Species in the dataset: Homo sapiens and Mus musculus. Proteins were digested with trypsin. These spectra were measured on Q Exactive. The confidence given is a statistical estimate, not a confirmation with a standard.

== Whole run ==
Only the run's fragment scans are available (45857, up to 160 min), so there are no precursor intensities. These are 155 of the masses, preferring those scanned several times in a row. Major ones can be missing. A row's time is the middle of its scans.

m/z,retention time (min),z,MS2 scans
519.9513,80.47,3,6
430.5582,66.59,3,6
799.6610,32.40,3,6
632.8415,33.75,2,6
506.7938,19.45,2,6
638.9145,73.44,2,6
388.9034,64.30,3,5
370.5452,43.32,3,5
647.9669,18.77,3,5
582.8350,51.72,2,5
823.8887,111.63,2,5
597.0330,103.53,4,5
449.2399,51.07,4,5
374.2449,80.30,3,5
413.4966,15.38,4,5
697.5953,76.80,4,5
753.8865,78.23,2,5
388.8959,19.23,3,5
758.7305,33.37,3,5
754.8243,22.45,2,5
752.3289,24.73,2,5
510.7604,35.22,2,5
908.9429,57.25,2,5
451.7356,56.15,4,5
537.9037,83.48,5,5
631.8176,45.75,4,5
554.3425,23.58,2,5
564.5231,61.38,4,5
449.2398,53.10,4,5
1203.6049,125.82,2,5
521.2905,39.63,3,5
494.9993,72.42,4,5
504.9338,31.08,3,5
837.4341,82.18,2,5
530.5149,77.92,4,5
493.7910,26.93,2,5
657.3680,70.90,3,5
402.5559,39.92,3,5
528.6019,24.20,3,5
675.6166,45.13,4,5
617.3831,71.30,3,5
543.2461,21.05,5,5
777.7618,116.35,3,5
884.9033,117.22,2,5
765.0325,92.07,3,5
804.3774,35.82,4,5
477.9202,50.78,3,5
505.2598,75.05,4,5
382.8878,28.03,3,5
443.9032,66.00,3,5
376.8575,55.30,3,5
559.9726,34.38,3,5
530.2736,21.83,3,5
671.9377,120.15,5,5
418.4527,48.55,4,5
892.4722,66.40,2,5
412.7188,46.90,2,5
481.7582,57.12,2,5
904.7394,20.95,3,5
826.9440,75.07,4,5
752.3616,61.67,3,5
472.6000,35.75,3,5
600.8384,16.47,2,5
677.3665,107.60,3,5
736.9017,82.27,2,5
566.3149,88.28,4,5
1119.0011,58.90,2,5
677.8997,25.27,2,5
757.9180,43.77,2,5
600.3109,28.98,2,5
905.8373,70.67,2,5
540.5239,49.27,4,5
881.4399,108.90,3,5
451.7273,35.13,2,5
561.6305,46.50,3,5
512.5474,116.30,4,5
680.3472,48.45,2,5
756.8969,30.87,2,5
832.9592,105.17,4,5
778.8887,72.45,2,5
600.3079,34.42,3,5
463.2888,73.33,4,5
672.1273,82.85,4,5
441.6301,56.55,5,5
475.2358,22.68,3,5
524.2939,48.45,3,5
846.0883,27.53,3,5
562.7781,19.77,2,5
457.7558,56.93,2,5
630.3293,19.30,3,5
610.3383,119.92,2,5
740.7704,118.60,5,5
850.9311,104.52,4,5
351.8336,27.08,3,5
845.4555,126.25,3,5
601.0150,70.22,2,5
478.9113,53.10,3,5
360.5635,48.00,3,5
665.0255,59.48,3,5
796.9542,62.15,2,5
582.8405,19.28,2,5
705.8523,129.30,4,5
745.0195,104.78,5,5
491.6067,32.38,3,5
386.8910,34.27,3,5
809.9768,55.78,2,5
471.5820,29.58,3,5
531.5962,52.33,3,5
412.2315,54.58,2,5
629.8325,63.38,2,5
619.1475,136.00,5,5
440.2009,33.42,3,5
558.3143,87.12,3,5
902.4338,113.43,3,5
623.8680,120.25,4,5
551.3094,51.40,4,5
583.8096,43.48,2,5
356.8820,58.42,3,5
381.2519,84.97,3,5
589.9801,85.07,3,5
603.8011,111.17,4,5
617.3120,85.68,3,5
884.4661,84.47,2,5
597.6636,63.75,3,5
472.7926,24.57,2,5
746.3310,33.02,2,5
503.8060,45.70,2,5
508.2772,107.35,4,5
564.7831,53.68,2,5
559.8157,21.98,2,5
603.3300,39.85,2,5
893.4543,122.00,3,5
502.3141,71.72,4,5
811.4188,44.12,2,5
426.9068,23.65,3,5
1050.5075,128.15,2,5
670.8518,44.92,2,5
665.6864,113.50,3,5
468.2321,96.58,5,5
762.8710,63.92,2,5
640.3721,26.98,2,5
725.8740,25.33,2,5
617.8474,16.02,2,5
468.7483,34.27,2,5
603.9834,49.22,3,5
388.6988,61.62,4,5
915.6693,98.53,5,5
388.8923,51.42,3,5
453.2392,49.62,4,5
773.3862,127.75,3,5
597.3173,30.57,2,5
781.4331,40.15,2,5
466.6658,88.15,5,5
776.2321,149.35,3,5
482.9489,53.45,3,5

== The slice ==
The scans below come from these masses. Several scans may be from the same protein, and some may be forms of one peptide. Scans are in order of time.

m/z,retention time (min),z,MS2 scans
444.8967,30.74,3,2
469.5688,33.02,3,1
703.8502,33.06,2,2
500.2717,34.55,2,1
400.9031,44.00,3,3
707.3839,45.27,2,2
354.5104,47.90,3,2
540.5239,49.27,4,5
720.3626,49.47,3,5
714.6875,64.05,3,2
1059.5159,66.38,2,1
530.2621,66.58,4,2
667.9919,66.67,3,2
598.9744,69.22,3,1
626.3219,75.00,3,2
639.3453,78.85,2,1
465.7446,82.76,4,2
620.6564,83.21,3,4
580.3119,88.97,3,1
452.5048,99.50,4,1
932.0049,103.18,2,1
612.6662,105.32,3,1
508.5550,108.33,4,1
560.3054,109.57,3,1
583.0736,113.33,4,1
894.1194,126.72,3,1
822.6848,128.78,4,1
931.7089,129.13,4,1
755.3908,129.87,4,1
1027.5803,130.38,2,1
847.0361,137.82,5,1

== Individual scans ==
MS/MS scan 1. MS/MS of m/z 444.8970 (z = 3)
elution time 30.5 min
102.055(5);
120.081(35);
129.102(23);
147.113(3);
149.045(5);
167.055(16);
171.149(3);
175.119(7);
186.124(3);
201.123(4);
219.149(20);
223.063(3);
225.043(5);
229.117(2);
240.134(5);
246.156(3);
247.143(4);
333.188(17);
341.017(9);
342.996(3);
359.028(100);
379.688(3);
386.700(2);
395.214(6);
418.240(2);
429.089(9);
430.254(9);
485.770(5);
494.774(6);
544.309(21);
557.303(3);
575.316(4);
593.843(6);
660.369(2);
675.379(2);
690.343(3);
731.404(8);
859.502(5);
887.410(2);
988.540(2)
What each peak is: 175.12 (y(1) +R), 246.16 (y(2) +A), 333.19 (y(3) +S), 575.32 (y(5) +EL), 690.34 (y(6) +D), 186.12 (b(2) +GK), 379.69 (b(7)^2), 887.41 (b(8) +E), 557.30 (y(5)-H2O), 102.06 (imm(E))
Ranked matches:
  GKKEAEDELSAR - strong, 90%
Likely interfering peptide: FVVEKAEQQKK (3+), giving 147.11 (y(1)), 247.14 (b(2)), 660.37 (y(5)), 731.40 (y(6)), 859.50 (y(7)), 988.54 (y(8))

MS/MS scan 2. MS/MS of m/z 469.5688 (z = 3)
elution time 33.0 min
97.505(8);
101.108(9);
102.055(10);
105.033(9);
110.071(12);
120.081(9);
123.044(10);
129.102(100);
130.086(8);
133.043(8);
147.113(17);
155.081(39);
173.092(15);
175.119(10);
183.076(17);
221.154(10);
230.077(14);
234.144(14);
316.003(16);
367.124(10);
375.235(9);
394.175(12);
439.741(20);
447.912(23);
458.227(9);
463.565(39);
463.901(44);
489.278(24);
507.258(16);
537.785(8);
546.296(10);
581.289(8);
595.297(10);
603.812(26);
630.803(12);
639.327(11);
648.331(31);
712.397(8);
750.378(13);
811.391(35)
What each peak is: 147.11 (y(1) +K), 234.14 (y(2) +S), 394.18 (y(3) +C(cam)), 507.26 (y(4) +L), 750.38 (y(6) +DK), 439.74 (y(7)^2 +K), 489.28 (y(8)^2 +V), 546.30 (y(9)^2 +N), 603.81 (y(10)^2 +D), 639.33 (y(11)^2 +A), 630.80 (b(11)^2), 129.10 (y(1)-H2O), 130.09 (y(1)-NH3), 537.79 (y(9)-NH3^2), 595.30 (y(10)-NH3^2), 183.08 (b(2)-H2O), 102.06 (a(1)), 173.09 (a(2)), 463.57 (precursor-H2O^3), 230.08 (int. DN), 101.11 (imm(K)), 133.04 (imm(C(cam))), 463.90 (precursor-H2O^3 isotope)
Ranked matches:
  EADNVKDKLC(cam)SK - very strong, 99%

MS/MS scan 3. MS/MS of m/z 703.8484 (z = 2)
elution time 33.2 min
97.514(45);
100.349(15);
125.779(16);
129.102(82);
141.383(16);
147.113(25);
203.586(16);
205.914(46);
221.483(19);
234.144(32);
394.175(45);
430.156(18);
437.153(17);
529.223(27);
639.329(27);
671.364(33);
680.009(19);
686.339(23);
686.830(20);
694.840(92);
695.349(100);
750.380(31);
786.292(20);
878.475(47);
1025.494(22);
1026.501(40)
The same neutral mass as scan 2, at another charge and at about the same time. Shared peaks include that scan's y(1), y(2), y(3), y(6) and y(11)^2.
What each peak is: 147.11 (y(1) +K), 234.14 (y(2) +S), 394.18 (y(3) +C(cam)), 750.38 (y(6) +DKL), 878.48 (y(7) +K), 639.33 (y(11)^2), 430.16 (b(4)), 529.22 (b(5) +V), 129.10 (y(1)-H2O), 694.84 (precursor-H2O^2)
Ranked matches:
  EADNVKDKLC(cam)SK - very strong, 99%

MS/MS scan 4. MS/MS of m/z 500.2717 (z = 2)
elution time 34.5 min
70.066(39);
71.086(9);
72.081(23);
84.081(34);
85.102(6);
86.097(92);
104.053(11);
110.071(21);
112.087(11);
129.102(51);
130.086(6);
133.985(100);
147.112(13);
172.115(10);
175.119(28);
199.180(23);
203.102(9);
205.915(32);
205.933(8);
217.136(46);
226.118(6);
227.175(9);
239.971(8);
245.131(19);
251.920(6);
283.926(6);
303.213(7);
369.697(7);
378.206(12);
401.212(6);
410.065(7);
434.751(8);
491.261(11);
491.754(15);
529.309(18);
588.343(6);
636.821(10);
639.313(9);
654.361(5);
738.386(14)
What each peak is: 175.12 (y(1) +R), 378.21 (y(6)^2), 434.75 (y(7)^2 +I), 245.13 (b(2) +MI), 639.31 (y(5)-NH3), 738.39 (y(6)-NH3), 369.70 (y(6)-NH3^2), 217.14 (a(2)), 491.26 (precursor-H2O^2), 491.75 (precursor-NH3^2), 72.08 (imm(V)), 86.10 (imm(L/I)), 104.05 (imm(M)), 110.07 (imm(H)), 112.09 (imm(R-NH3))
Ranked matches:
  MIVMGHRR - strong, 90%

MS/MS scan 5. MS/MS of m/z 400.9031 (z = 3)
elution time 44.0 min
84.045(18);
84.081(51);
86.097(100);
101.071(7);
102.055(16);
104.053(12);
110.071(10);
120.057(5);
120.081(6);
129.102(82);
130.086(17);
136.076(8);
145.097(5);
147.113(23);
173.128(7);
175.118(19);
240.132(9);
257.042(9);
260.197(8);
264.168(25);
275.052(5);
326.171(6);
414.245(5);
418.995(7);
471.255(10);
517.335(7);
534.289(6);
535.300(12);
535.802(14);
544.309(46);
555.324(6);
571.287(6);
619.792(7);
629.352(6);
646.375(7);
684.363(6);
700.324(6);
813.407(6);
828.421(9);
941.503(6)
What each peak is: 147.11 (y(1) +K), 260.20 (y(2) +I), 517.34 (y(4) +EK), 646.38 (y(5) +E), 544.31 (y(9)^2), 555.32 (b(5)), 684.36 (b(6) +E), 813.41 (b(7) +E), 941.50 (b(8) +K), 471.26 (b(8)^2), 129.10 (y(1)-H2O), 130.09 (y(1)-NH3), 629.35 (y(5)-NH3), 535.30 (y(9)-H2O^2), 84.05 (imm(E-H2O)), 84.08 (imm(K-NH3)), 86.10 (imm(L/I)), 102.06 (imm(E)), 535.80 (y(9)-H2O^2 isotope)
Ranked matches:
  LGREVEEKIK - very strong, 99%

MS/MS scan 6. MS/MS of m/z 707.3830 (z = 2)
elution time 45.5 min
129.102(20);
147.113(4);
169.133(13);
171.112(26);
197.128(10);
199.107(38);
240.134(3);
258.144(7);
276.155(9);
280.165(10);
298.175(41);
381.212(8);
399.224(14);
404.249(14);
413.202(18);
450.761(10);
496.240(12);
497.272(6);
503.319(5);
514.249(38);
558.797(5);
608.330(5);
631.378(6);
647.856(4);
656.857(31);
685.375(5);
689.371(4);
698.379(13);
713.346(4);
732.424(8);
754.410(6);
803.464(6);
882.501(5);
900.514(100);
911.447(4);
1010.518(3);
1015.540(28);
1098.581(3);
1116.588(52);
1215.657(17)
What each peak is: 147.11 (y(1) +K), 276.16 (y(2) +E), 404.25 (y(3) +K), 503.32 (y(4) +V), 631.38 (y(6) +GA), 732.42 (y(7) +T), 803.46 (y(8) +A), 900.51 (y(9) +P), 450.76 (y(9)^2), 1015.54 (y(10) +D), 1116.59 (y(11) +T), 558.80 (y(11)^2), 1215.66 (y(12) +V), 608.33 (y(12)^2), 656.86 (y(13)^2 +P), 199.11 (b(2) +TP), 298.18 (b(3) +V), 399.22 (b(4) +T), 514.25 (b(5) +D), 911.45 (b(10)), 1010.52 (b(11) +V), 129.10 (y(1)-H2O), 258.14 (y(2)-H2O), 882.50 (y(9)-H2O), 1098.58 (y(11)-H2O), 647.86 (y(13)-H2O^2), 280.17 (b(3)-H2O), 381.21 (b(4)-H2O), 496.24 (b(5)-H2O), 171.11 (a(2)), 698.38 (precursor-H2O^2), 169.13 (int. PV-CO), 197.13 (int. PV), 413.20 (int. PVTD), 497.27 (int. PATGAV)
Ranked matches:
  TPVTDPATGAVKEK - very strong, 99%

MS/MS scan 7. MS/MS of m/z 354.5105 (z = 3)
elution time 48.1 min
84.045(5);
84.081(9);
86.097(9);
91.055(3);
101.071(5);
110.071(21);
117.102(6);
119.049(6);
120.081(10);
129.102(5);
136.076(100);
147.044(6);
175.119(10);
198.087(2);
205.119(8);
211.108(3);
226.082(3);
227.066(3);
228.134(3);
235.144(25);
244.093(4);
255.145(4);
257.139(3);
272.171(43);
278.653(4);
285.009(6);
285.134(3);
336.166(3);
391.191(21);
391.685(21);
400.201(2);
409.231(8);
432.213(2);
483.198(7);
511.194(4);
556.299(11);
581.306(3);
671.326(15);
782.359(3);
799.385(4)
What each peak is: 175.12 (y(1) +R), 272.17 (y(2) +P), 409.23 (y(3) +H), 205.12 (y(3)^2), 556.30 (y(4) +F), 278.65 (y(4)^2), 671.33 (y(5) +D), 336.17 (y(5)^2), 799.39 (y(6) +Q), 255.15 (y(2)-NH3), 782.36 (y(6)-NH3), 391.69 (y(6)-NH3^2), 235.14 (a(2)), 228.13 (int. VQ), 244.09 (int. QD), 257.14 (int. FH-CO), 285.13 (int. FH), 84.05 (imm(Q-NH3)), 101.07 (imm(Q)), 110.07 (imm(H)), 120.08 (imm(F)), 136.08 (imm(Y))
Ranked matches:
  YVQDFHPR - very strong, 99%

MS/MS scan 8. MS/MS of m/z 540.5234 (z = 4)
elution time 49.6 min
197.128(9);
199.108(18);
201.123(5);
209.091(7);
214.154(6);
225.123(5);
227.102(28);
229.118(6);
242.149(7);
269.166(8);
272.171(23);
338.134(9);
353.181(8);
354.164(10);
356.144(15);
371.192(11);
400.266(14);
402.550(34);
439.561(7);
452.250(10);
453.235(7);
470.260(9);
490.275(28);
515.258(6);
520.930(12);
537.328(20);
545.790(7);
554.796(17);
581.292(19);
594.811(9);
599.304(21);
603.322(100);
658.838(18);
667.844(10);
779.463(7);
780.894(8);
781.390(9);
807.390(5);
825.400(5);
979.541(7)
What each peak is: 272.17 (y(2) +PR), 400.27 (y(3) +K), 537.33 (y(4) +H), 269.17 (y(4)^2), 779.46 (y(6) +NK), 979.54 (y(8) +AE), 490.28 (y(8)^2), 554.80 (y(9)^2 +E), 603.32 (y(10)^2 +P), 402.55 (y(10)^3), 667.84 (y(11)^2 +E), 780.89 (y(13)^2 +PE), 520.93 (y(13)^3), 242.15 (b(2) +QL), 371.19 (b(3) +E), 470.26 (b(4) +V), 599.30 (b(5) +E), 825.40 (b(7) +PE), 545.79 (y(9)-H2O^2), 594.81 (y(10)-NH3^2), 658.84 (y(11)-H2O^2), 225.12 (b(2)-NH3), 353.18 (b(3)-H2O), 354.16 (b(3)-NH3), 452.25 (b(4)-H2O), 453.24 (b(4)-NH3), 581.29 (b(5)-H2O), 807.39 (b(7)-H2O), 214.15 (a(2)), 199.11 (int. EP-CO), 201.12 (int. EV-CO), 209.09 (int. EP-H2O), 227.10 (int. EP), 229.12 (int. EV), 338.13 (int. EPE-H2O), 356.14 (int. EPE), 781.39 (y(13)^2 isotope)
Ranked matches:
  QLEVEPEEPEAENKHKPR - very strong, 99%

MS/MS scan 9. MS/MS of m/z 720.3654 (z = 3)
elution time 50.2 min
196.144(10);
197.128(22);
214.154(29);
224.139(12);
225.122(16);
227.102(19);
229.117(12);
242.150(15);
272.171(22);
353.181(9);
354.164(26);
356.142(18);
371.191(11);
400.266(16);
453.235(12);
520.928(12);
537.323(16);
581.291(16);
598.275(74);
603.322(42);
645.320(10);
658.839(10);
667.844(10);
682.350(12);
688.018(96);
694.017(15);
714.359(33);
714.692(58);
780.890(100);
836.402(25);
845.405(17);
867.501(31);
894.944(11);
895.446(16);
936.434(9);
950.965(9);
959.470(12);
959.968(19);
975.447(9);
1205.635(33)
Same neutral mass as scan 8, at another charge. The peaks in common include that scan's b(2), b(3), y(2), y(3), y(4), y(10)^2, y(11)^2 and y(13)^2.
What each peak is: 272.17 (y(2) +PR), 400.27 (y(3) +K), 537.32 (y(4) +H), 1205.64 (y(10)), 603.32 (y(10)^2), 667.84 (y(11)^2 +E), 780.89 (y(13)^2 +PE), 845.41 (y(14)^2 +E), 894.94 (y(15)^2 +V), 959.47 (y(16)^2 +E), 242.15 (b(2) +QL), 371.19 (b(3) +E), 658.84 (y(11)-H2O^2), 836.40 (y(14)-H2O^2), 224.14 (b(2)-H2O), 225.12 (b(2)-NH3), 353.18 (b(3)-H2O), 354.16 (b(3)-NH3), 453.24 (b(4)-NH3), 581.29 (b(5)-H2O), 936.43 (b(8)-H2O), 214.15 (a(2)), 714.36 (precursor-H2O^3), 714.69 (precursor-NH3^3), 227.10 (int. EP), 229.12 (int. EV), 356.14 (int. EPE), 895.45 (y(15)^2 isotope), 959.97 (y(16)^2 isotope)
Ranked matches:
  QLEVEPEEPEAENKHKPR - very strong, 99%

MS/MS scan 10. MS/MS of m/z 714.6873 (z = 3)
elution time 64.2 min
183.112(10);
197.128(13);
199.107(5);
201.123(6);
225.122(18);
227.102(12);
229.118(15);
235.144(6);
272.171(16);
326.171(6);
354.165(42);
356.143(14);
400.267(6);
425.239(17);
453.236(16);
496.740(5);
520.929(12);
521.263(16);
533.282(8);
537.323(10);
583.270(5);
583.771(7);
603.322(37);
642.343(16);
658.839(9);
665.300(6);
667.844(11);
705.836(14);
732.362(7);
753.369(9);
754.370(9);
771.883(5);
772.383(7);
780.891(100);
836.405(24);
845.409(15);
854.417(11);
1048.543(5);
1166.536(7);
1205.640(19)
Compared with scan 8, the neutral mass is about 17.02 Da lighter. Shared peaks include that scan's y(2), y(3), y(4), y(10)^2, y(11)^2 and y(13)^2. Shifted by that mass: that scan's b(2) to 225.12, b(3) to 354.17, b(4) to 453.24.
What each peak is: 272.17 (y(2) +PR), 400.27 (y(3) +K), 537.32 (y(4) +H), 1205.64 (y(10)), 603.32 (y(10)^2), 667.84 (y(11)^2 +E), 732.36 (y(12)^2 +E), 780.89 (y(13)^2 +P), 845.41 (y(14)^2 +E), 225.12 (b(2) +(pyro)-QL), 354.17 (b(3) +E), 453.24 (b(4) +V), 658.84 (y(11)-H2O^2), 771.88 (y(13)-H2O^2), 772.38 (y(13)-NH3^2), 836.41 (y(14)-H2O^2), 197.13 (a(2)), 326.17 (a(3)), 425.24 (a(4)), 199.11 (int. EP-CO), 201.12 (int. EV-CO), 227.10 (int. EP), 229.12 (int. EV), 356.14 (int. EPE)
Ranked matches:
  (pyro)-QLEVEPEEPEAENKHKPR - very strong, 99%

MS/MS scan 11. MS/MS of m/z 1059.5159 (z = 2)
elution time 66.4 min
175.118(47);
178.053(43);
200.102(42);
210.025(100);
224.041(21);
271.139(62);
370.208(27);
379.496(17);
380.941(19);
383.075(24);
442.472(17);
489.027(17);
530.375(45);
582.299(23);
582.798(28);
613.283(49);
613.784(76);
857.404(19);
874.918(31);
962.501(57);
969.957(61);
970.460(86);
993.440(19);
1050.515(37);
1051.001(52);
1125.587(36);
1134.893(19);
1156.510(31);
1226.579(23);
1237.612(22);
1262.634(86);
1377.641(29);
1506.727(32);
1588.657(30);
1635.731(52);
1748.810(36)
What each peak is: 175.12 (y(1) +R), 530.38 (y(4) +VKK), 962.50 (y(8)), 1125.59 (y(9) +Y), 1262.63 (y(10) +H), 1377.64 (y(11) +D), 1506.73 (y(12) +E), 1635.73 (y(13) +E), 1748.81 (y(14) +L), 874.92 (y(14)^2), 200.10 (b(2) +AQ), 271.14 (b(3) +A), 370.21 (b(4) +V), 1156.51 (b(10)), 1588.66 (b(14)), 1050.52 (precursor-H2O^2), 1051.00 (precursor-NH3^2)
Ranked matches:
  AQAVLEEDHYGMEDVKKR - very strong, 99%

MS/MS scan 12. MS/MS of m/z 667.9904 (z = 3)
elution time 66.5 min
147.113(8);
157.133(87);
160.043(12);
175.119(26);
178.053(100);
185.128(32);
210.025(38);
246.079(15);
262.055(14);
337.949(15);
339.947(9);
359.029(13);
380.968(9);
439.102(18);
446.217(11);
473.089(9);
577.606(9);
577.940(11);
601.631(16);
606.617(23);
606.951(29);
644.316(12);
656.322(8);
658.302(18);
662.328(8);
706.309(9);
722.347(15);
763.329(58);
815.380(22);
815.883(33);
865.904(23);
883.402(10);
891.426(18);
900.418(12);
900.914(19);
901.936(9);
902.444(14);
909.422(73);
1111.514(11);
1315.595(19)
What each peak is: 175.12 (y(1) +R), 706.31 (y(5)), 763.33 (y(6) +G), 891.43 (y(7) +K), 446.22 (y(7)^2), 1111.51 (y(9) +GY), 1315.60 (y(11) +GF), 658.30 (y(11)^2), 722.35 (y(12)^2 +K), 815.38 (y(14)^2 +GE), 865.90 (y(15)^2 +T), 577.61 (y(15)^3), 909.42 (y(16)^2 +S), 606.62 (y(16)^3), 644.32 (y(17)^3 +L), 185.13 (b(2) +AL), 900.42 (y(16)-H2O^2), 900.91 (y(16)-NH3^2), 157.13 (a(2)), 577.94 (y(15)^3 isotope), 606.95 (y(16)^3 isotope), 815.88 (y(14)^2 isotope)
Ranked matches:
  ALSTGEKGFGYKGSC(cam)FHR - very strong, 99%

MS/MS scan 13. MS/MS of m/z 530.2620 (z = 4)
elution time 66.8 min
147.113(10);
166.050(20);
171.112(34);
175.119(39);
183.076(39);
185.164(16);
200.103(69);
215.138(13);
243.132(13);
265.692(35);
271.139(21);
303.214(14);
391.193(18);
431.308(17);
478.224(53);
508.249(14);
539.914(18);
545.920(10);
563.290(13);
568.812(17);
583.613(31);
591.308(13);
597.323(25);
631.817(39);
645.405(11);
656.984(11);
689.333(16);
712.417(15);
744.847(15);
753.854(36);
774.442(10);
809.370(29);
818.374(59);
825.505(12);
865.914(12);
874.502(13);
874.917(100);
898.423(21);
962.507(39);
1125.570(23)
Same neutral mass as scan 11, in a different charge state and at about the same time. Shared peaks include that scan's b(2), b(3), y(1), y(8), y(9) and y(14)^2.
What each peak is: 175.12 (y(1) +R), 303.21 (y(2) +K), 431.31 (y(3) +K), 265.69 (y(4)^2 +V), 645.41 (y(5) +D), 774.44 (y(6) +E), 962.51 (y(8) +GM), 1125.57 (y(9) +Y), 563.29 (y(9)^2), 631.82 (y(10)^2 +H), 689.33 (y(11)^2 +D), 753.85 (y(12)^2 +E), 818.37 (y(13)^2 +E), 545.92 (y(13)^3), 874.92 (y(14)^2 +L), 583.61 (y(14)^3), 200.10 (b(2) +AQ), 271.14 (b(3) +A), 744.85 (y(12)-H2O^2), 809.37 (y(13)-H2O^2), 865.91 (y(14)-H2O^2), 183.08 (b(2)-NH3), 171.11 (int. AV), 215.14 (int. LE-CO), 243.13 (int. LE)
Ranked matches:
  AQAVLEEDHYGMEDVKKR - very strong, 99%
Likely interfering peptide: FGDYNKEVHKSGYLSSER (4+), giving 391.19 (y(3)), 478.22 (y(4)), 591.31 (y(5)), 898.42 (y(8))

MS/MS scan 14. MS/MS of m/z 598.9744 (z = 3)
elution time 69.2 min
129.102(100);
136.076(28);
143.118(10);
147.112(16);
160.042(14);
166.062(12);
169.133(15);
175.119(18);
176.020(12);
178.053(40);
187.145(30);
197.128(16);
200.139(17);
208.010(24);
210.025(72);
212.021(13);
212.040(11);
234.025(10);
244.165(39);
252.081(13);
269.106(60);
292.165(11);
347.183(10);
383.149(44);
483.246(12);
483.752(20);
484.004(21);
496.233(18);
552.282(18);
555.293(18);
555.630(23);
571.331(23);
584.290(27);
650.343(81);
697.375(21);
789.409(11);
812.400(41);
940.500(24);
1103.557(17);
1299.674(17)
What each peak is: 175.12 (y(1) +R), 483.25 (y(4) +HGN), 584.29 (y(5) +T), 697.38 (y(6) +I), 812.40 (y(7) +D), 940.50 (y(8) +K), 1103.56 (y(9) +Y), 552.28 (y(9)^2), 1299.67 (y(11) +PV), 650.34 (y(11)^2), 555.29 (y(14)^3 +HNI), 269.11 (b(2) +MH), 383.15 (b(3) +N), 496.23 (b(4) +I), 169.13 (int. PV-CO), 197.13 (int. PV), 292.17 (int. YK), 136.08 (imm(Y)), 555.63 (y(14)^3 isotope)
Ranked matches:
  MHNIPVYKDITHGNR - very strong, 99%

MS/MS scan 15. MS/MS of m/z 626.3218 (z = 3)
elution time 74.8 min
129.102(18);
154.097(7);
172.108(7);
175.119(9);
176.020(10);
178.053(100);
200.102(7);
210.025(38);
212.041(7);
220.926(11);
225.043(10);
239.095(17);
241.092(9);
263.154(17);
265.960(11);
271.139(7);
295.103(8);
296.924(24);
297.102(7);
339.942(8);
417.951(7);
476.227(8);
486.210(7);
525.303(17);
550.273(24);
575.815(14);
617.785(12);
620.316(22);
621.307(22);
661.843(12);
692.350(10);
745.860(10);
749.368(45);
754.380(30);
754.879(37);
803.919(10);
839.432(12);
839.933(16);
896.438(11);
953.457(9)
What each peak is: 175.12 (y(1) +R), 525.30 (y(4) +HRG), 263.15 (y(4)^2), 575.82 (y(9)^2), 661.84 (y(11)^2 +GD), 754.38 (y(13)^2 +GQ), 803.92 (y(14)^2 +V), 839.43 (y(15)^2 +A), 200.10 (b(2) +QA), 271.14 (b(3) +A), 745.86 (y(13)-NH3^2), 172.11 (a(2)), 620.32 (precursor-H2O^3), 754.88 (y(13)^2 isotope), 839.93 (y(15)^2 isotope)
Ranked matches:
  QAAVGQGDFHLLDHRGR - strong, 90%

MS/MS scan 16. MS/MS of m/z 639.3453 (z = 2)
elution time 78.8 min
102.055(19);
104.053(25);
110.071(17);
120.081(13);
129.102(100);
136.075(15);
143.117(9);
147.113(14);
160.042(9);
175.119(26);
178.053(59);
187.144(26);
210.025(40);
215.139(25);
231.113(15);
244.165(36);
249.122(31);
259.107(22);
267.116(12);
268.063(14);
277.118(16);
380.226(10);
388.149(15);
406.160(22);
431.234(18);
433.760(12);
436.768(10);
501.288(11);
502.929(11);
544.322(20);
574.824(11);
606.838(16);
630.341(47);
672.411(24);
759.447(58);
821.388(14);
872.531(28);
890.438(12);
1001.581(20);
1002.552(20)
What each peak is: 175.12 (y(1) +R), 431.23 (y(3) +QQ), 544.32 (y(4) +L), 672.41 (y(5) +K), 759.45 (y(6) +S), 380.23 (y(6)^2), 872.53 (y(7) +L), 436.77 (y(7)^2), 1001.58 (y(8) +E), 501.29 (y(8)^2), 574.82 (y(9)^2 +F), 277.12 (b(2) +EF), 406.16 (b(3) +E), 259.11 (b(2)-H2O), 388.15 (b(3)-H2O), 102.06 (a(1)), 249.12 (a(2)), 630.34 (precursor-H2O^2), 120.08 (imm(F))
Ranked matches:
  EFELSKLQQR - very strong, 99%

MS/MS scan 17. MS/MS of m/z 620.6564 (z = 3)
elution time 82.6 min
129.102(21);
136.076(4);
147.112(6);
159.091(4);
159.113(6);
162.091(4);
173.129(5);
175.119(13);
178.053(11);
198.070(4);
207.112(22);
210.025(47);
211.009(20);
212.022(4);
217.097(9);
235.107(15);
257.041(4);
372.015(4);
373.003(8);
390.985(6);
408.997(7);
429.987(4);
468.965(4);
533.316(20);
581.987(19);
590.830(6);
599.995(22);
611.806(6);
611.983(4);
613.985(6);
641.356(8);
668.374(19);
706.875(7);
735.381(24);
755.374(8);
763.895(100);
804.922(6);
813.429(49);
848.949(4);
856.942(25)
What each peak is: 175.12 (y(1) +R), 533.32 (y(9)^2), 590.83 (y(10)^2 +D), 641.36 (y(11)^2 +T), 706.88 (y(12)^2 +M), 735.38 (y(13)^2 +G), 763.90 (y(14)^2 +G), 813.43 (y(15)^2 +V), 856.94 (y(16)^2 +S), 235.11 (b(2) +FS), 804.92 (y(15)-NH3^2), 217.10 (b(2)-H2O), 207.11 (a(2))
Ranked matches:
  FSVGGMTDVAEIKGHRR - very strong, 99%

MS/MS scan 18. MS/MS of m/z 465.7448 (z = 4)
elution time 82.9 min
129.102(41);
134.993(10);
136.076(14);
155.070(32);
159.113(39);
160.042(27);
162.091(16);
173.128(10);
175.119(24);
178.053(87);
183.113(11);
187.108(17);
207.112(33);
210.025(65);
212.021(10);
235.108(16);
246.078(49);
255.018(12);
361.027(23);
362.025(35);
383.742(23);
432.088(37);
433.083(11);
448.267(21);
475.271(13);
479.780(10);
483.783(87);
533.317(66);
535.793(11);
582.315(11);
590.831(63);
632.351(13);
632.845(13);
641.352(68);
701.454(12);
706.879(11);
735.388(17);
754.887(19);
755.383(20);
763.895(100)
The same neutral mass as scan 17, at another charge and at about the same time. The peaks in common include scan 17's b(2), y(1), y(9)^2, y(10)^2, y(11)^2, y(12)^2, y(13)^2 and y(14)^2.
What each peak is: 175.12 (y(1) +R), 383.74 (y(6)^2), 448.27 (y(7)^2 +E), 483.78 (y(8)^2 +A), 533.32 (y(9)^2 +V), 590.83 (y(10)^2 +D), 641.35 (y(11)^2 +T), 706.88 (y(12)^2 +M), 735.39 (y(13)^2 +G), 763.90 (y(14)^2 +G), 235.11 (b(2) +FS), 475.27 (y(8)-NH3^2), 582.32 (y(10)-NH3^2), 632.35 (y(11)-H2O^2), 632.85 (y(11)-NH3^2), 754.89 (y(14)-H2O^2), 755.38 (y(14)-NH3^2), 207.11 (a(2)), 159.11 (int. SV-CO), 187.11 (int. SV)
Ranked matches:
  FSVGGMTDVAEIKGHRR - very strong, 99%

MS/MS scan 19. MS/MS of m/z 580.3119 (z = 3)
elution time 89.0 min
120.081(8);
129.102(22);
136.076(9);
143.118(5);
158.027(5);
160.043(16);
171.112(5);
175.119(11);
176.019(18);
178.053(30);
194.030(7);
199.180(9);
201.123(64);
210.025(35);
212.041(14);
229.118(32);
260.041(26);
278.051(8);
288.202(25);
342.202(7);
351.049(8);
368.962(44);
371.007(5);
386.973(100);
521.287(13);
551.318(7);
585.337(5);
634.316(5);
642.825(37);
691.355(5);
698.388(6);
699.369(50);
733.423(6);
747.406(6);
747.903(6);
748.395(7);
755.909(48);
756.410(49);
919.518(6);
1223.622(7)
What each peak is: 175.12 (y(1) +R), 288.20 (y(2) +I), 585.34 (y(5) +PAE), 748.40 (y(6) +Y), 521.29 (y(8)^2 +HR), 642.83 (y(10)^2 +NE), 699.37 (y(11)^2 +I), 755.91 (y(12)^2 +L), 229.12 (b(2) +DL), 342.20 (b(3) +L), 634.32 (y(10)-NH3^2), 551.32 (b(5)-H2O), 201.12 (a(2)), 136.08 (imm(Y)), 756.41 (y(12)^2 isotope)
Ranked matches:
  DLLINEHRYPAEIR - very strong, 99%

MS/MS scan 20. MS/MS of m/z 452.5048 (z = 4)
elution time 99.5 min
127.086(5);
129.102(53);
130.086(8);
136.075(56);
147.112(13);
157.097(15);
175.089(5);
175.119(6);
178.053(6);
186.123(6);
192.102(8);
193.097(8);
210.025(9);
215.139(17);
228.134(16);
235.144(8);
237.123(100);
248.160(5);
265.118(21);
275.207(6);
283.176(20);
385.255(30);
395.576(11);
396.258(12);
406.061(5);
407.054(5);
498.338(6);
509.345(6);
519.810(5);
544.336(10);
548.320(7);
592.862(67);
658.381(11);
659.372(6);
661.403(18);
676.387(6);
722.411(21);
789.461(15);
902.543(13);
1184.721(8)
What each peak is: 147.11 (y(1) +K), 275.21 (y(2) +K), 548.32 (y(4) +C(cam)L), 676.39 (y(5) +Q), 789.46 (y(6) +I), 902.54 (y(7) +I), 544.34 (y(9)^2 +GK), 1184.72 (y(10) +P), 592.86 (y(10)^2), 395.58 (y(10)^3), 658.38 (y(11)^2 +M), 722.41 (y(13)^2 +GA), 265.12 (b(2) +TY), 129.10 (y(1)-H2O), 130.09 (y(1)-NH3), 237.12 (a(2)), 157.10 (int. VG), 186.12 (int. GK), 228.13 (int. VGA), 283.18 (int. PGK), 396.26 (int. PGKI), 509.35 (int. PGKII), 136.08 (imm(Y))
Ranked matches:
  TYVGAMPGKIIQC(cam)LKK - very strong, 99%

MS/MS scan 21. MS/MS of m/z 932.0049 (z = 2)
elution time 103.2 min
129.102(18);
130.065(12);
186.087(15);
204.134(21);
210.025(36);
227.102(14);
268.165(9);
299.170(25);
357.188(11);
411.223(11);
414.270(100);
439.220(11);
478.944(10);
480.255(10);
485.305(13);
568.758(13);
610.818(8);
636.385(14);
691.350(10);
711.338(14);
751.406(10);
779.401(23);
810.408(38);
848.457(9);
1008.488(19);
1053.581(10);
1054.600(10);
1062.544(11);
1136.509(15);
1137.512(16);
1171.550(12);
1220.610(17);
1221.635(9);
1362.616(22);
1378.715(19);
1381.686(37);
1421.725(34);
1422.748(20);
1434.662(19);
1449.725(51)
What each peak is: 204.13 (y(2) +GK), 414.27 (y(4) +PL), 485.31 (y(5) +A), 1053.58 (y(11)), 357.19 (b(3) +(ac)-ASR), 711.34 (b(6) +QPE), 810.41 (b(7) +V), 1220.61 (b(11)), 610.82 (b(11)^2), 1378.72 (b(13) +AS), 1449.73 (b(14) +A), 129.10 (y(1)-H2O), 268.17 (int. VPA), 411.22 (int. PALE)
Ranked matches:
  (ac)-ASRQPEVPALEASAPLGK - strong, 90%
Likely interfering peptide: RPPEPTTPWQEDPEPEDENLYEK (3+), giving 439.22 (y(3)), 480.26 (b(4)), 779.40 (b(7)), 1136.51 (y(9)), 1434.66 (b(12))

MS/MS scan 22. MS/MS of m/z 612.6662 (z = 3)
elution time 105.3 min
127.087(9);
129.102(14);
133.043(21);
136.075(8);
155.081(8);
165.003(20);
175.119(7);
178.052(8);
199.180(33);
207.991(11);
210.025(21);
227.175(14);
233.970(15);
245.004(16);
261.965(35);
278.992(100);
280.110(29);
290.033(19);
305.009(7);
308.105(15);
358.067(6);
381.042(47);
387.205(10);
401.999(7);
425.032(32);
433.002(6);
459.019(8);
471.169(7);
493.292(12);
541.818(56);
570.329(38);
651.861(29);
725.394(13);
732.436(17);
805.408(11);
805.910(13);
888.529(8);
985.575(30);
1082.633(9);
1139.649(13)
What each peak is: 175.12 (y(1) +R), 732.44 (y(7)), 888.53 (y(9) +GV), 985.58 (y(10) +P), 493.29 (y(10)^2), 1082.63 (y(11) +P), 541.82 (y(11)^2), 1139.65 (y(12) +G), 570.33 (y(12)^2), 651.86 (y(13)^2 +Y), 725.39 (y(14)^2 +F), 805.41 (y(15)^2 +C(cam)), 227.18 (b(2) +IL), 387.21 (b(3) +C(cam)), 199.18 (a(2)), 471.17 (int. C(cam)FY), 133.04 (imm(C(cam))), 136.08 (imm(Y)), 805.91 (y(15)^2 isotope)
Ranked matches:
  ILC(cam)FYGPPGVGKTSIAR - very strong, 99%

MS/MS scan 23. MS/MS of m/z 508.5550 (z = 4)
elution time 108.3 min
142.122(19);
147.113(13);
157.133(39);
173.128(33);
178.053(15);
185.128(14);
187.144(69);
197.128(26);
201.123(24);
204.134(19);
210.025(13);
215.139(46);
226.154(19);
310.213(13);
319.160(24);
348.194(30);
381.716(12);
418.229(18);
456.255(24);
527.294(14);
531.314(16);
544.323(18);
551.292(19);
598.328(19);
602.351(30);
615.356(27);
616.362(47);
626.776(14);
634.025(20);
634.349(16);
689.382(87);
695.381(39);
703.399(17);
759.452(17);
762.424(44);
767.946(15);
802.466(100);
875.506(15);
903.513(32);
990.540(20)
What each peak is: 544.32 (y(4)), 759.45 (y(6) +SK), 703.40 (y(11)^2), 616.36 (y(15)^3), 185.13 (b(2) +AL), 527.29 (y(4)-NH3), 157.13 (a(2))
Ranked matches:
  ALSLLKKEFELSKLQQR - strong, 90%
Likely interfering peptide: LTLSALVDGK (2+), giving 147.11 (y(1)), 204.13 (y(2)), 215.14 (b(2)), 319.16 (y(3)), 418.23 (y(4)), 531.31 (y(5)), 602.35 (y(6)), 689.38 (y(7)), 802.47 (y(8)), 903.51 (y(9))

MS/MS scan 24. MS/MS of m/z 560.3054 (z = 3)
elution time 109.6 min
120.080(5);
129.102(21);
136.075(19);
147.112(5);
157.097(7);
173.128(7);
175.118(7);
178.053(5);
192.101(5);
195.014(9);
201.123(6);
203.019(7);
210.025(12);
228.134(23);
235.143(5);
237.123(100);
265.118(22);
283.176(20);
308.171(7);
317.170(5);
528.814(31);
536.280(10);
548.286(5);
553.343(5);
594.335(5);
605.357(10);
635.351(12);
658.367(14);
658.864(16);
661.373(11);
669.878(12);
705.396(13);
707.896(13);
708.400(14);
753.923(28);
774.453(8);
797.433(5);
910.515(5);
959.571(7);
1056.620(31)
Against scan 20, the neutral mass is about 128.10 Da lighter. Recurring here: that scan's b(2) and y(1). Moved by the same mass, divided by the ion's charge: scan 20's y(5) to 548.29 (y(4) here), y(6) to 661.37 (y(5) here), y(7) to 774.45 (y(6) here), y(10) to 1056.62 (y(9) here), y(10)^2 to 528.81 (y(9)^2 here).
What each peak is: 147.11 (y(1) +K), 548.29 (y(4) +QC(cam)L), 661.37 (y(5) +I), 774.45 (y(6) +I), 959.57 (y(8) +GK), 1056.62 (y(9) +P), 528.81 (y(9)^2), 594.34 (y(10)^2 +M), 658.37 (y(12)^2 +GA), 707.90 (y(13)^2 +V), 265.12 (b(2) +TY), 129.10 (y(1)-H2O), 237.12 (a(2)), 157.10 (int. VG), 228.13 (int. VGA), 283.18 (int. PGK), 136.08 (imm(Y)), 658.86 (y(12)^2 isotope), 708.40 (y(13)^2 isotope)
Ranked matches:
  TYVGAMPGKIIQC(cam)LK - very strong, 99%

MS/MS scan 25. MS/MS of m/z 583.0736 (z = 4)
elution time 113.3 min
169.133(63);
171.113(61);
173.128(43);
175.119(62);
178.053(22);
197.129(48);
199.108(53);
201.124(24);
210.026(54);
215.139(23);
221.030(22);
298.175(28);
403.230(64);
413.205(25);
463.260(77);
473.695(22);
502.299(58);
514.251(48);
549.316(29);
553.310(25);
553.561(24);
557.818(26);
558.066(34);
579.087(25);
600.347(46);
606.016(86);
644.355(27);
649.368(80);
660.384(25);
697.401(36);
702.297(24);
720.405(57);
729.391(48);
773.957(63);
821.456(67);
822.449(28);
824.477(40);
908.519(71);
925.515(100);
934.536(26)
Compared with scan 6, the neutral mass is about 915.51 Da heavier. Recurring here: that scan's b(2), b(3) and b(5). Moved by the same mass, divided by the ion's charge: that scan's y(9)^2 to 908.52 (y(17)^2 here).
What each peak is: 175.12 (y(1) +R), 403.23 (y(3) +VE), 502.30 (y(4) +V), 649.37 (y(5) +F), 720.41 (y(6) +A), 821.46 (y(7) +T), 934.54 (y(8) +I), 660.38 (y(11)^2 +KEK), 773.96 (y(14)^2 +GAV), 824.48 (y(15)^2 +T), 908.52 (y(17)^2 +PA), 606.02 (y(17)^3), 644.36 (y(18)^3 +D), 557.82 (y(21)^4 +PVT), 199.11 (b(2) +TP), 298.18 (b(3) +V), 514.25 (b(5) +TD), 171.11 (a(2)), 169.13 (int. PV-CO), 173.13 (int. VT-CO), 197.13 (int. PV), 201.12 (int. VT), 215.14 (int. IT), 413.21 (int. PVTD), 558.07 (y(21)^4 isotope)
Ranked matches:
  TPVTDPATGAVKEKITAFVVER - very strong, 99%

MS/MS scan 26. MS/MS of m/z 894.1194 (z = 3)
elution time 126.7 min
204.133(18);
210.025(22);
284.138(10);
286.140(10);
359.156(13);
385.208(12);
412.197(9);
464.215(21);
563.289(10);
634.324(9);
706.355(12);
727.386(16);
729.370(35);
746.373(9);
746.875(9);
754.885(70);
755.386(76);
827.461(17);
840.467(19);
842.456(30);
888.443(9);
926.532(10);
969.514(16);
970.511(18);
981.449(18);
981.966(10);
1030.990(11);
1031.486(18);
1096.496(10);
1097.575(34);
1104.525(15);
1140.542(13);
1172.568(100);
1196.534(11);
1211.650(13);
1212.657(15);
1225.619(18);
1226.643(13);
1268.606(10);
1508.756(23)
What each peak is: 727.39 (y(5)), 840.47 (y(6) +L), 969.51 (y(7) +E), 1097.58 (y(8) +Q), 1225.62 (y(9) +Q), 706.36 (y(10)^2 +W), 1508.76 (y(11) +P), 754.89 (y(11)^2), 729.37 (b(7)), 842.46 (b(8) +L), 970.51 (b(9) +Q), 1172.57 (b(11) +SD), 746.37 (y(11)-NH3^2), 1104.53 (y(18)-NH3^2), 888.44 (precursor-NH3^3), 284.14 (int. PW), 412.20 (int. PWQ), 746.88 (y(11)-NH3^2 isotope), 755.39 (y(11)^2 isotope)
Ranked matches:
  IREGMAALQSDPWQQELYRNFK - strong, 90%

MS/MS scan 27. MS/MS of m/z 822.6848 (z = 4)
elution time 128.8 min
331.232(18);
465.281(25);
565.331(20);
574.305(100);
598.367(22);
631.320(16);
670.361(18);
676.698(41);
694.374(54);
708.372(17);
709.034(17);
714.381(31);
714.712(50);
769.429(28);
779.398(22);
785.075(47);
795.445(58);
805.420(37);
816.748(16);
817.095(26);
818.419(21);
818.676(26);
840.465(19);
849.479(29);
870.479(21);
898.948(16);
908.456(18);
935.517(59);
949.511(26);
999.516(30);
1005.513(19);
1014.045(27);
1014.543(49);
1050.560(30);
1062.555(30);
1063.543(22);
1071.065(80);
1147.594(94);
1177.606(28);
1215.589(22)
What each peak is: 331.23 (y(3) +IAK), 565.33 (y(5) +AY), 694.37 (y(6) +E), 935.52 (y(8) +LQ), 1050.56 (y(9) +D), 1147.59 (y(10) +P), 574.31 (y(10)^2), 631.32 (y(11)^2 +N), 598.37 (b(5)), 769.43 (b(7) +GN), 870.48 (b(8) +T), 999.52 (b(9) +E), 1215.59 (b(11) +SE), 849.48 (b(15)^2), 949.51 (b(17)^2 +AE), 1014.05 (b(18)^2 +E), 1071.07 (b(19)^2 +N), 714.38 (b(19)^3), 785.08 (b(21)^3 +PD), 908.46 (b(24)^3 +LQE), 805.42 (y(7)-NH3), 840.47 (b(15)-H2O^2), 1005.51 (b(18)-NH3^2), 1062.56 (b(19)-NH3^2), 818.42 (precursor-NH3^4), 714.71 (b(19)^3 isotope), 818.68 (precursor-NH3^4 isotope), 1014.54 (b(18)^2 isotope)
Ranked matches:
  IRSQIGNTESELKKLAEENPDLQEAYIAK - very strong, 99%

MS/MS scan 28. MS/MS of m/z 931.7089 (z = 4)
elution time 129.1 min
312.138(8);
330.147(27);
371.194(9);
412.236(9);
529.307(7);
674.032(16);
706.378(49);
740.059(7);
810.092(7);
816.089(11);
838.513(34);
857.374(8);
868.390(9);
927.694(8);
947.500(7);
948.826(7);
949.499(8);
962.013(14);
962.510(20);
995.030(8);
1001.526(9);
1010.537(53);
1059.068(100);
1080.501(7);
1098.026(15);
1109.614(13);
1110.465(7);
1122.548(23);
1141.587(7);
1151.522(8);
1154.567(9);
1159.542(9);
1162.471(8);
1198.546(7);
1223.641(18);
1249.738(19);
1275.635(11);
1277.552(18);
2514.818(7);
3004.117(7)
What each peak is: 529.31 (y(4)), 838.51 (y(7) +PVI), 1249.74 (y(10) +PWK), 962.01 (y(17)^2), 1010.54 (y(18)^2 +P), 674.03 (y(18)^3), 1059.07 (y(19)^2 +P), 706.38 (y(19)^3), 740.06 (y(20)^3 +T), 1223.64 (y(22)^2 +PM), 816.09 (y(22)^3), 1277.55 (b(12)), 1001.53 (y(18)-H2O^2), 312.14 (int. PMT-H2O), 330.15 (int. PMT), 412.24 (int. PWK), 962.51 (y(17)^2 isotope)
Ranked matches:
  AVSYDDTLEDPAPMTPPPSDMGSVPWKPVIPERK via the M+1 peak - weak, 60%

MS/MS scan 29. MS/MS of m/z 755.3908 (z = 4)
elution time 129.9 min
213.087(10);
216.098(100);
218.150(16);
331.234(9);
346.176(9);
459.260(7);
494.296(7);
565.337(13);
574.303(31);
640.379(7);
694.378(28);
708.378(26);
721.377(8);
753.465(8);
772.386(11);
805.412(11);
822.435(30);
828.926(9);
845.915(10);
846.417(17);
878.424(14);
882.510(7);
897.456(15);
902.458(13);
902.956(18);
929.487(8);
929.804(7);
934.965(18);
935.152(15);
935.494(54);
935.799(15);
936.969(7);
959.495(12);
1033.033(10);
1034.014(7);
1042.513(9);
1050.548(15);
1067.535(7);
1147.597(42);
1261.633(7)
Against scan 27, the neutral mass is about 269.18 Da lighter. The peaks in common include that scan's y(3), y(5), y(6), y(9), y(10) and y(10)^2.
What each peak is: 218.15 (y(2) +AK), 331.23 (y(3) +I), 494.30 (y(4) +Y), 565.34 (y(5) +A), 694.38 (y(6) +E), 822.44 (y(7) +Q), 1050.55 (y(9) +DL), 1147.60 (y(10) +P), 574.30 (y(10)^2), 1261.63 (y(11) +N), 897.46 (y(24)^3), 935.15 (y(25)^3 +I), 216.10 (b(2) +SQ), 1042.51 (b(19)^2), 805.41 (y(7)-NH3), 459.26 (y(8)-H2O^2), 213.09 (int. PD)
Ranked matches:
  SQIGNTESELKKLAEENPDLQEAYIAK - strong, 90%

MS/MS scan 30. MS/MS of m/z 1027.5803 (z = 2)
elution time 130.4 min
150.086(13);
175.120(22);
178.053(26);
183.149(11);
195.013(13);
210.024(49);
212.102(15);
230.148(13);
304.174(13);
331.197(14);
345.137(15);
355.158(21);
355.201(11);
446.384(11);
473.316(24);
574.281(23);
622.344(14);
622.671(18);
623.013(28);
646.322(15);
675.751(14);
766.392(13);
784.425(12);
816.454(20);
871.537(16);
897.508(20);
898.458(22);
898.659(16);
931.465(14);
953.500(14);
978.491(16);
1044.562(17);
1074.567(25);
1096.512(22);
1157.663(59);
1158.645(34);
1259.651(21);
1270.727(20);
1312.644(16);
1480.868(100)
What each peak is: 175.12 (y(1) +R), 473.32 (y(4) +KIG), 816.45 (y(7) +EVD), 1044.56 (y(9) +ID), 1157.66 (y(10) +L), 1270.73 (y(11) +I), 1480.87 (y(13) +PL), 230.15 (b(2) +TK), 331.20 (b(3) +T), 574.28 (b(5) +EN), 784.43 (b(7) +PL), 897.51 (b(8) +I), 212.10 (int. NP), 345.14 (int. TEN)
Ranked matches:
  TKTENPLILIDEVDKIGR - very strong, 99%

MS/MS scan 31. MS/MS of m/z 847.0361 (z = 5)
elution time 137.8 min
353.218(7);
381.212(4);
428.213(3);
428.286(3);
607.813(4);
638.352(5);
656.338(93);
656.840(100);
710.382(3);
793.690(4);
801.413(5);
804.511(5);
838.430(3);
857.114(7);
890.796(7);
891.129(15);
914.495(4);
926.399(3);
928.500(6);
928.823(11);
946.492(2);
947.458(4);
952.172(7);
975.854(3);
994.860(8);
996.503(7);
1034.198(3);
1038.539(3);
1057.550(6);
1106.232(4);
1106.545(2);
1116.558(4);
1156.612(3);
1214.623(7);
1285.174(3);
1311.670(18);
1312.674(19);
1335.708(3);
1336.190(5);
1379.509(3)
What each peak is: 804.51 (y(6)), 1156.61 (y(19)^2), 1285.17 (y(22)^2 +GAE), 857.11 (y(22)^3), 1335.71 (y(23)^2 +T), 890.80 (y(23)^3), 928.50 (y(24)^3 +L), 952.17 (y(25)^3 +A), 975.85 (y(26)^3 +A), 994.86 (y(27)^3 +G), 1038.54 (y(28)^3 +M), 428.21 (b(4)), 638.35 (b(6) +PI), 801.41 (b(7) +Y), 914.50 (b(8) +L), 1116.56 (b(10) +SD), 891.13 (y(23)^3 isotope)
Ranked matches:
  VVDNPIYLSDMGAALTGAESHELQDVLEETNIPKRLYK via the M+2 peak - strong, 90%

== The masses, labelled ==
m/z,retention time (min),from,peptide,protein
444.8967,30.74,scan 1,GKKEAEDELSAR,LONP1
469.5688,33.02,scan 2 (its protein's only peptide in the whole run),EADNVKDKLC(cam)SK,CNPY2 (rests on one peptide)
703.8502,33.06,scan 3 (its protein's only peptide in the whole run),EADNVKDKLC(cam)SK,CNPY2 (rests on one peptide)
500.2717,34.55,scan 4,MIVMGHRR,LONP1
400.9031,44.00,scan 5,LGREVEEKIK,LONP1
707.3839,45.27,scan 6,TPVTDPATGAVKEK,ACADVL
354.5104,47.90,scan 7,YVQDFHPR,SCO2
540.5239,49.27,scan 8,QLEVEPEEPEAENKHKPR,LONP1
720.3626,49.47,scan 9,QLEVEPEEPEAENKHKPR,LONP1
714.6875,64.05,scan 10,(pyro)-QLEVEPEEPEAENKHKPR,LONP1
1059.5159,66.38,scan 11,AQAVLEEDHYGMEDVKKR,LONP1
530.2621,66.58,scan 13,AQAVLEEDHYGMEDVKKR,LONP1
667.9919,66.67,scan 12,ALSTGEKGFGYKGSC(cam)FHR,PPIA
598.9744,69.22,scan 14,MHNIPVYKDITHGNR,MRPL49
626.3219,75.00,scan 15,QAAVGQGDFHLLDHRGR,SCO2
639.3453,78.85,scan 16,EFELSKLQQR,LONP1
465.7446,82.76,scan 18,FSVGGMTDVAEIKGHRR,LONP1
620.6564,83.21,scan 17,FSVGGMTDVAEIKGHRR,LONP1
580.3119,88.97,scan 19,DLLINEHRYPAEIR,NT5DC3
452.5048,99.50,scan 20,TYVGAMPGKIIQC(cam)LKK,LONP1
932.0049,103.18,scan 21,(ac)-ASRQPEVPALEASAPLGK,KIAA1191
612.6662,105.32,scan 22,ILC(cam)FYGPPGVGKTSIAR,LONP1
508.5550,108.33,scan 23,ALSLLKKEFELSKLQQR,LONP1
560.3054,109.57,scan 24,TYVGAMPGKIIQC(cam)LK,LONP1
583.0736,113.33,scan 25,TPVTDPATGAVKEKITAFVVER,ACADVL
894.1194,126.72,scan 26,IREGMAALQSDPWQQELYRNFK,ACADVL
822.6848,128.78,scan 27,IRSQIGNTESELKKLAEENPDLQEAYIAK,GDAP1
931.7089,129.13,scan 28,AVSYDDTLEDPAPMTPPPSDMGSVPWKPVIPERK via the M+1 peak (uncertain),"KIAA1191, if the peptide is right"
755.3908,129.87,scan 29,SQIGNTESELKKLAEENPDLQEAYIAK,GDAP1
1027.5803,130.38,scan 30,TKTENPLILIDEVDKIGR,LONP1
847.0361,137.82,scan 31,VVDNPIYLSDMGAALTGAESHELQDVLEETNIPKRLYK via the M+2 peak,LONP1

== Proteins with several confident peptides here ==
- Scans 1, 4, 5, 8, 9, 10, 11, 13, 16, 17, 18, 20, 22, 23, 24, 30 and 31: 13 peptides of Lon protease homolog, mitochondrial (LONP1, P36776). These scans cover residues 206-213, 219-236, 242-253, 324-388, 483-500, 518-534 and 547-597 of its 959 residues.
- Scans 6, 25 and 26: 3 peptides of Very long-chain specific acyl-CoA dehydrogenase, mitochondrial (ACADVL, P49748). These scans cover residues 265-286 and 614-635 of its 655 residues.
- Scans 7 and 15: 2 peptides of Protein SCO2 homolog, mitochondrial (SCO2, O43819). These scans cover residues 96-112 and 180-187 of its 266 residues.
- Scans 27 and 29: 2 peptides of Ganglioside-induced differentiation-associated protein 1 (GDAP1, Q8TB36). These scans cover residues 160-188 of its 358 residues.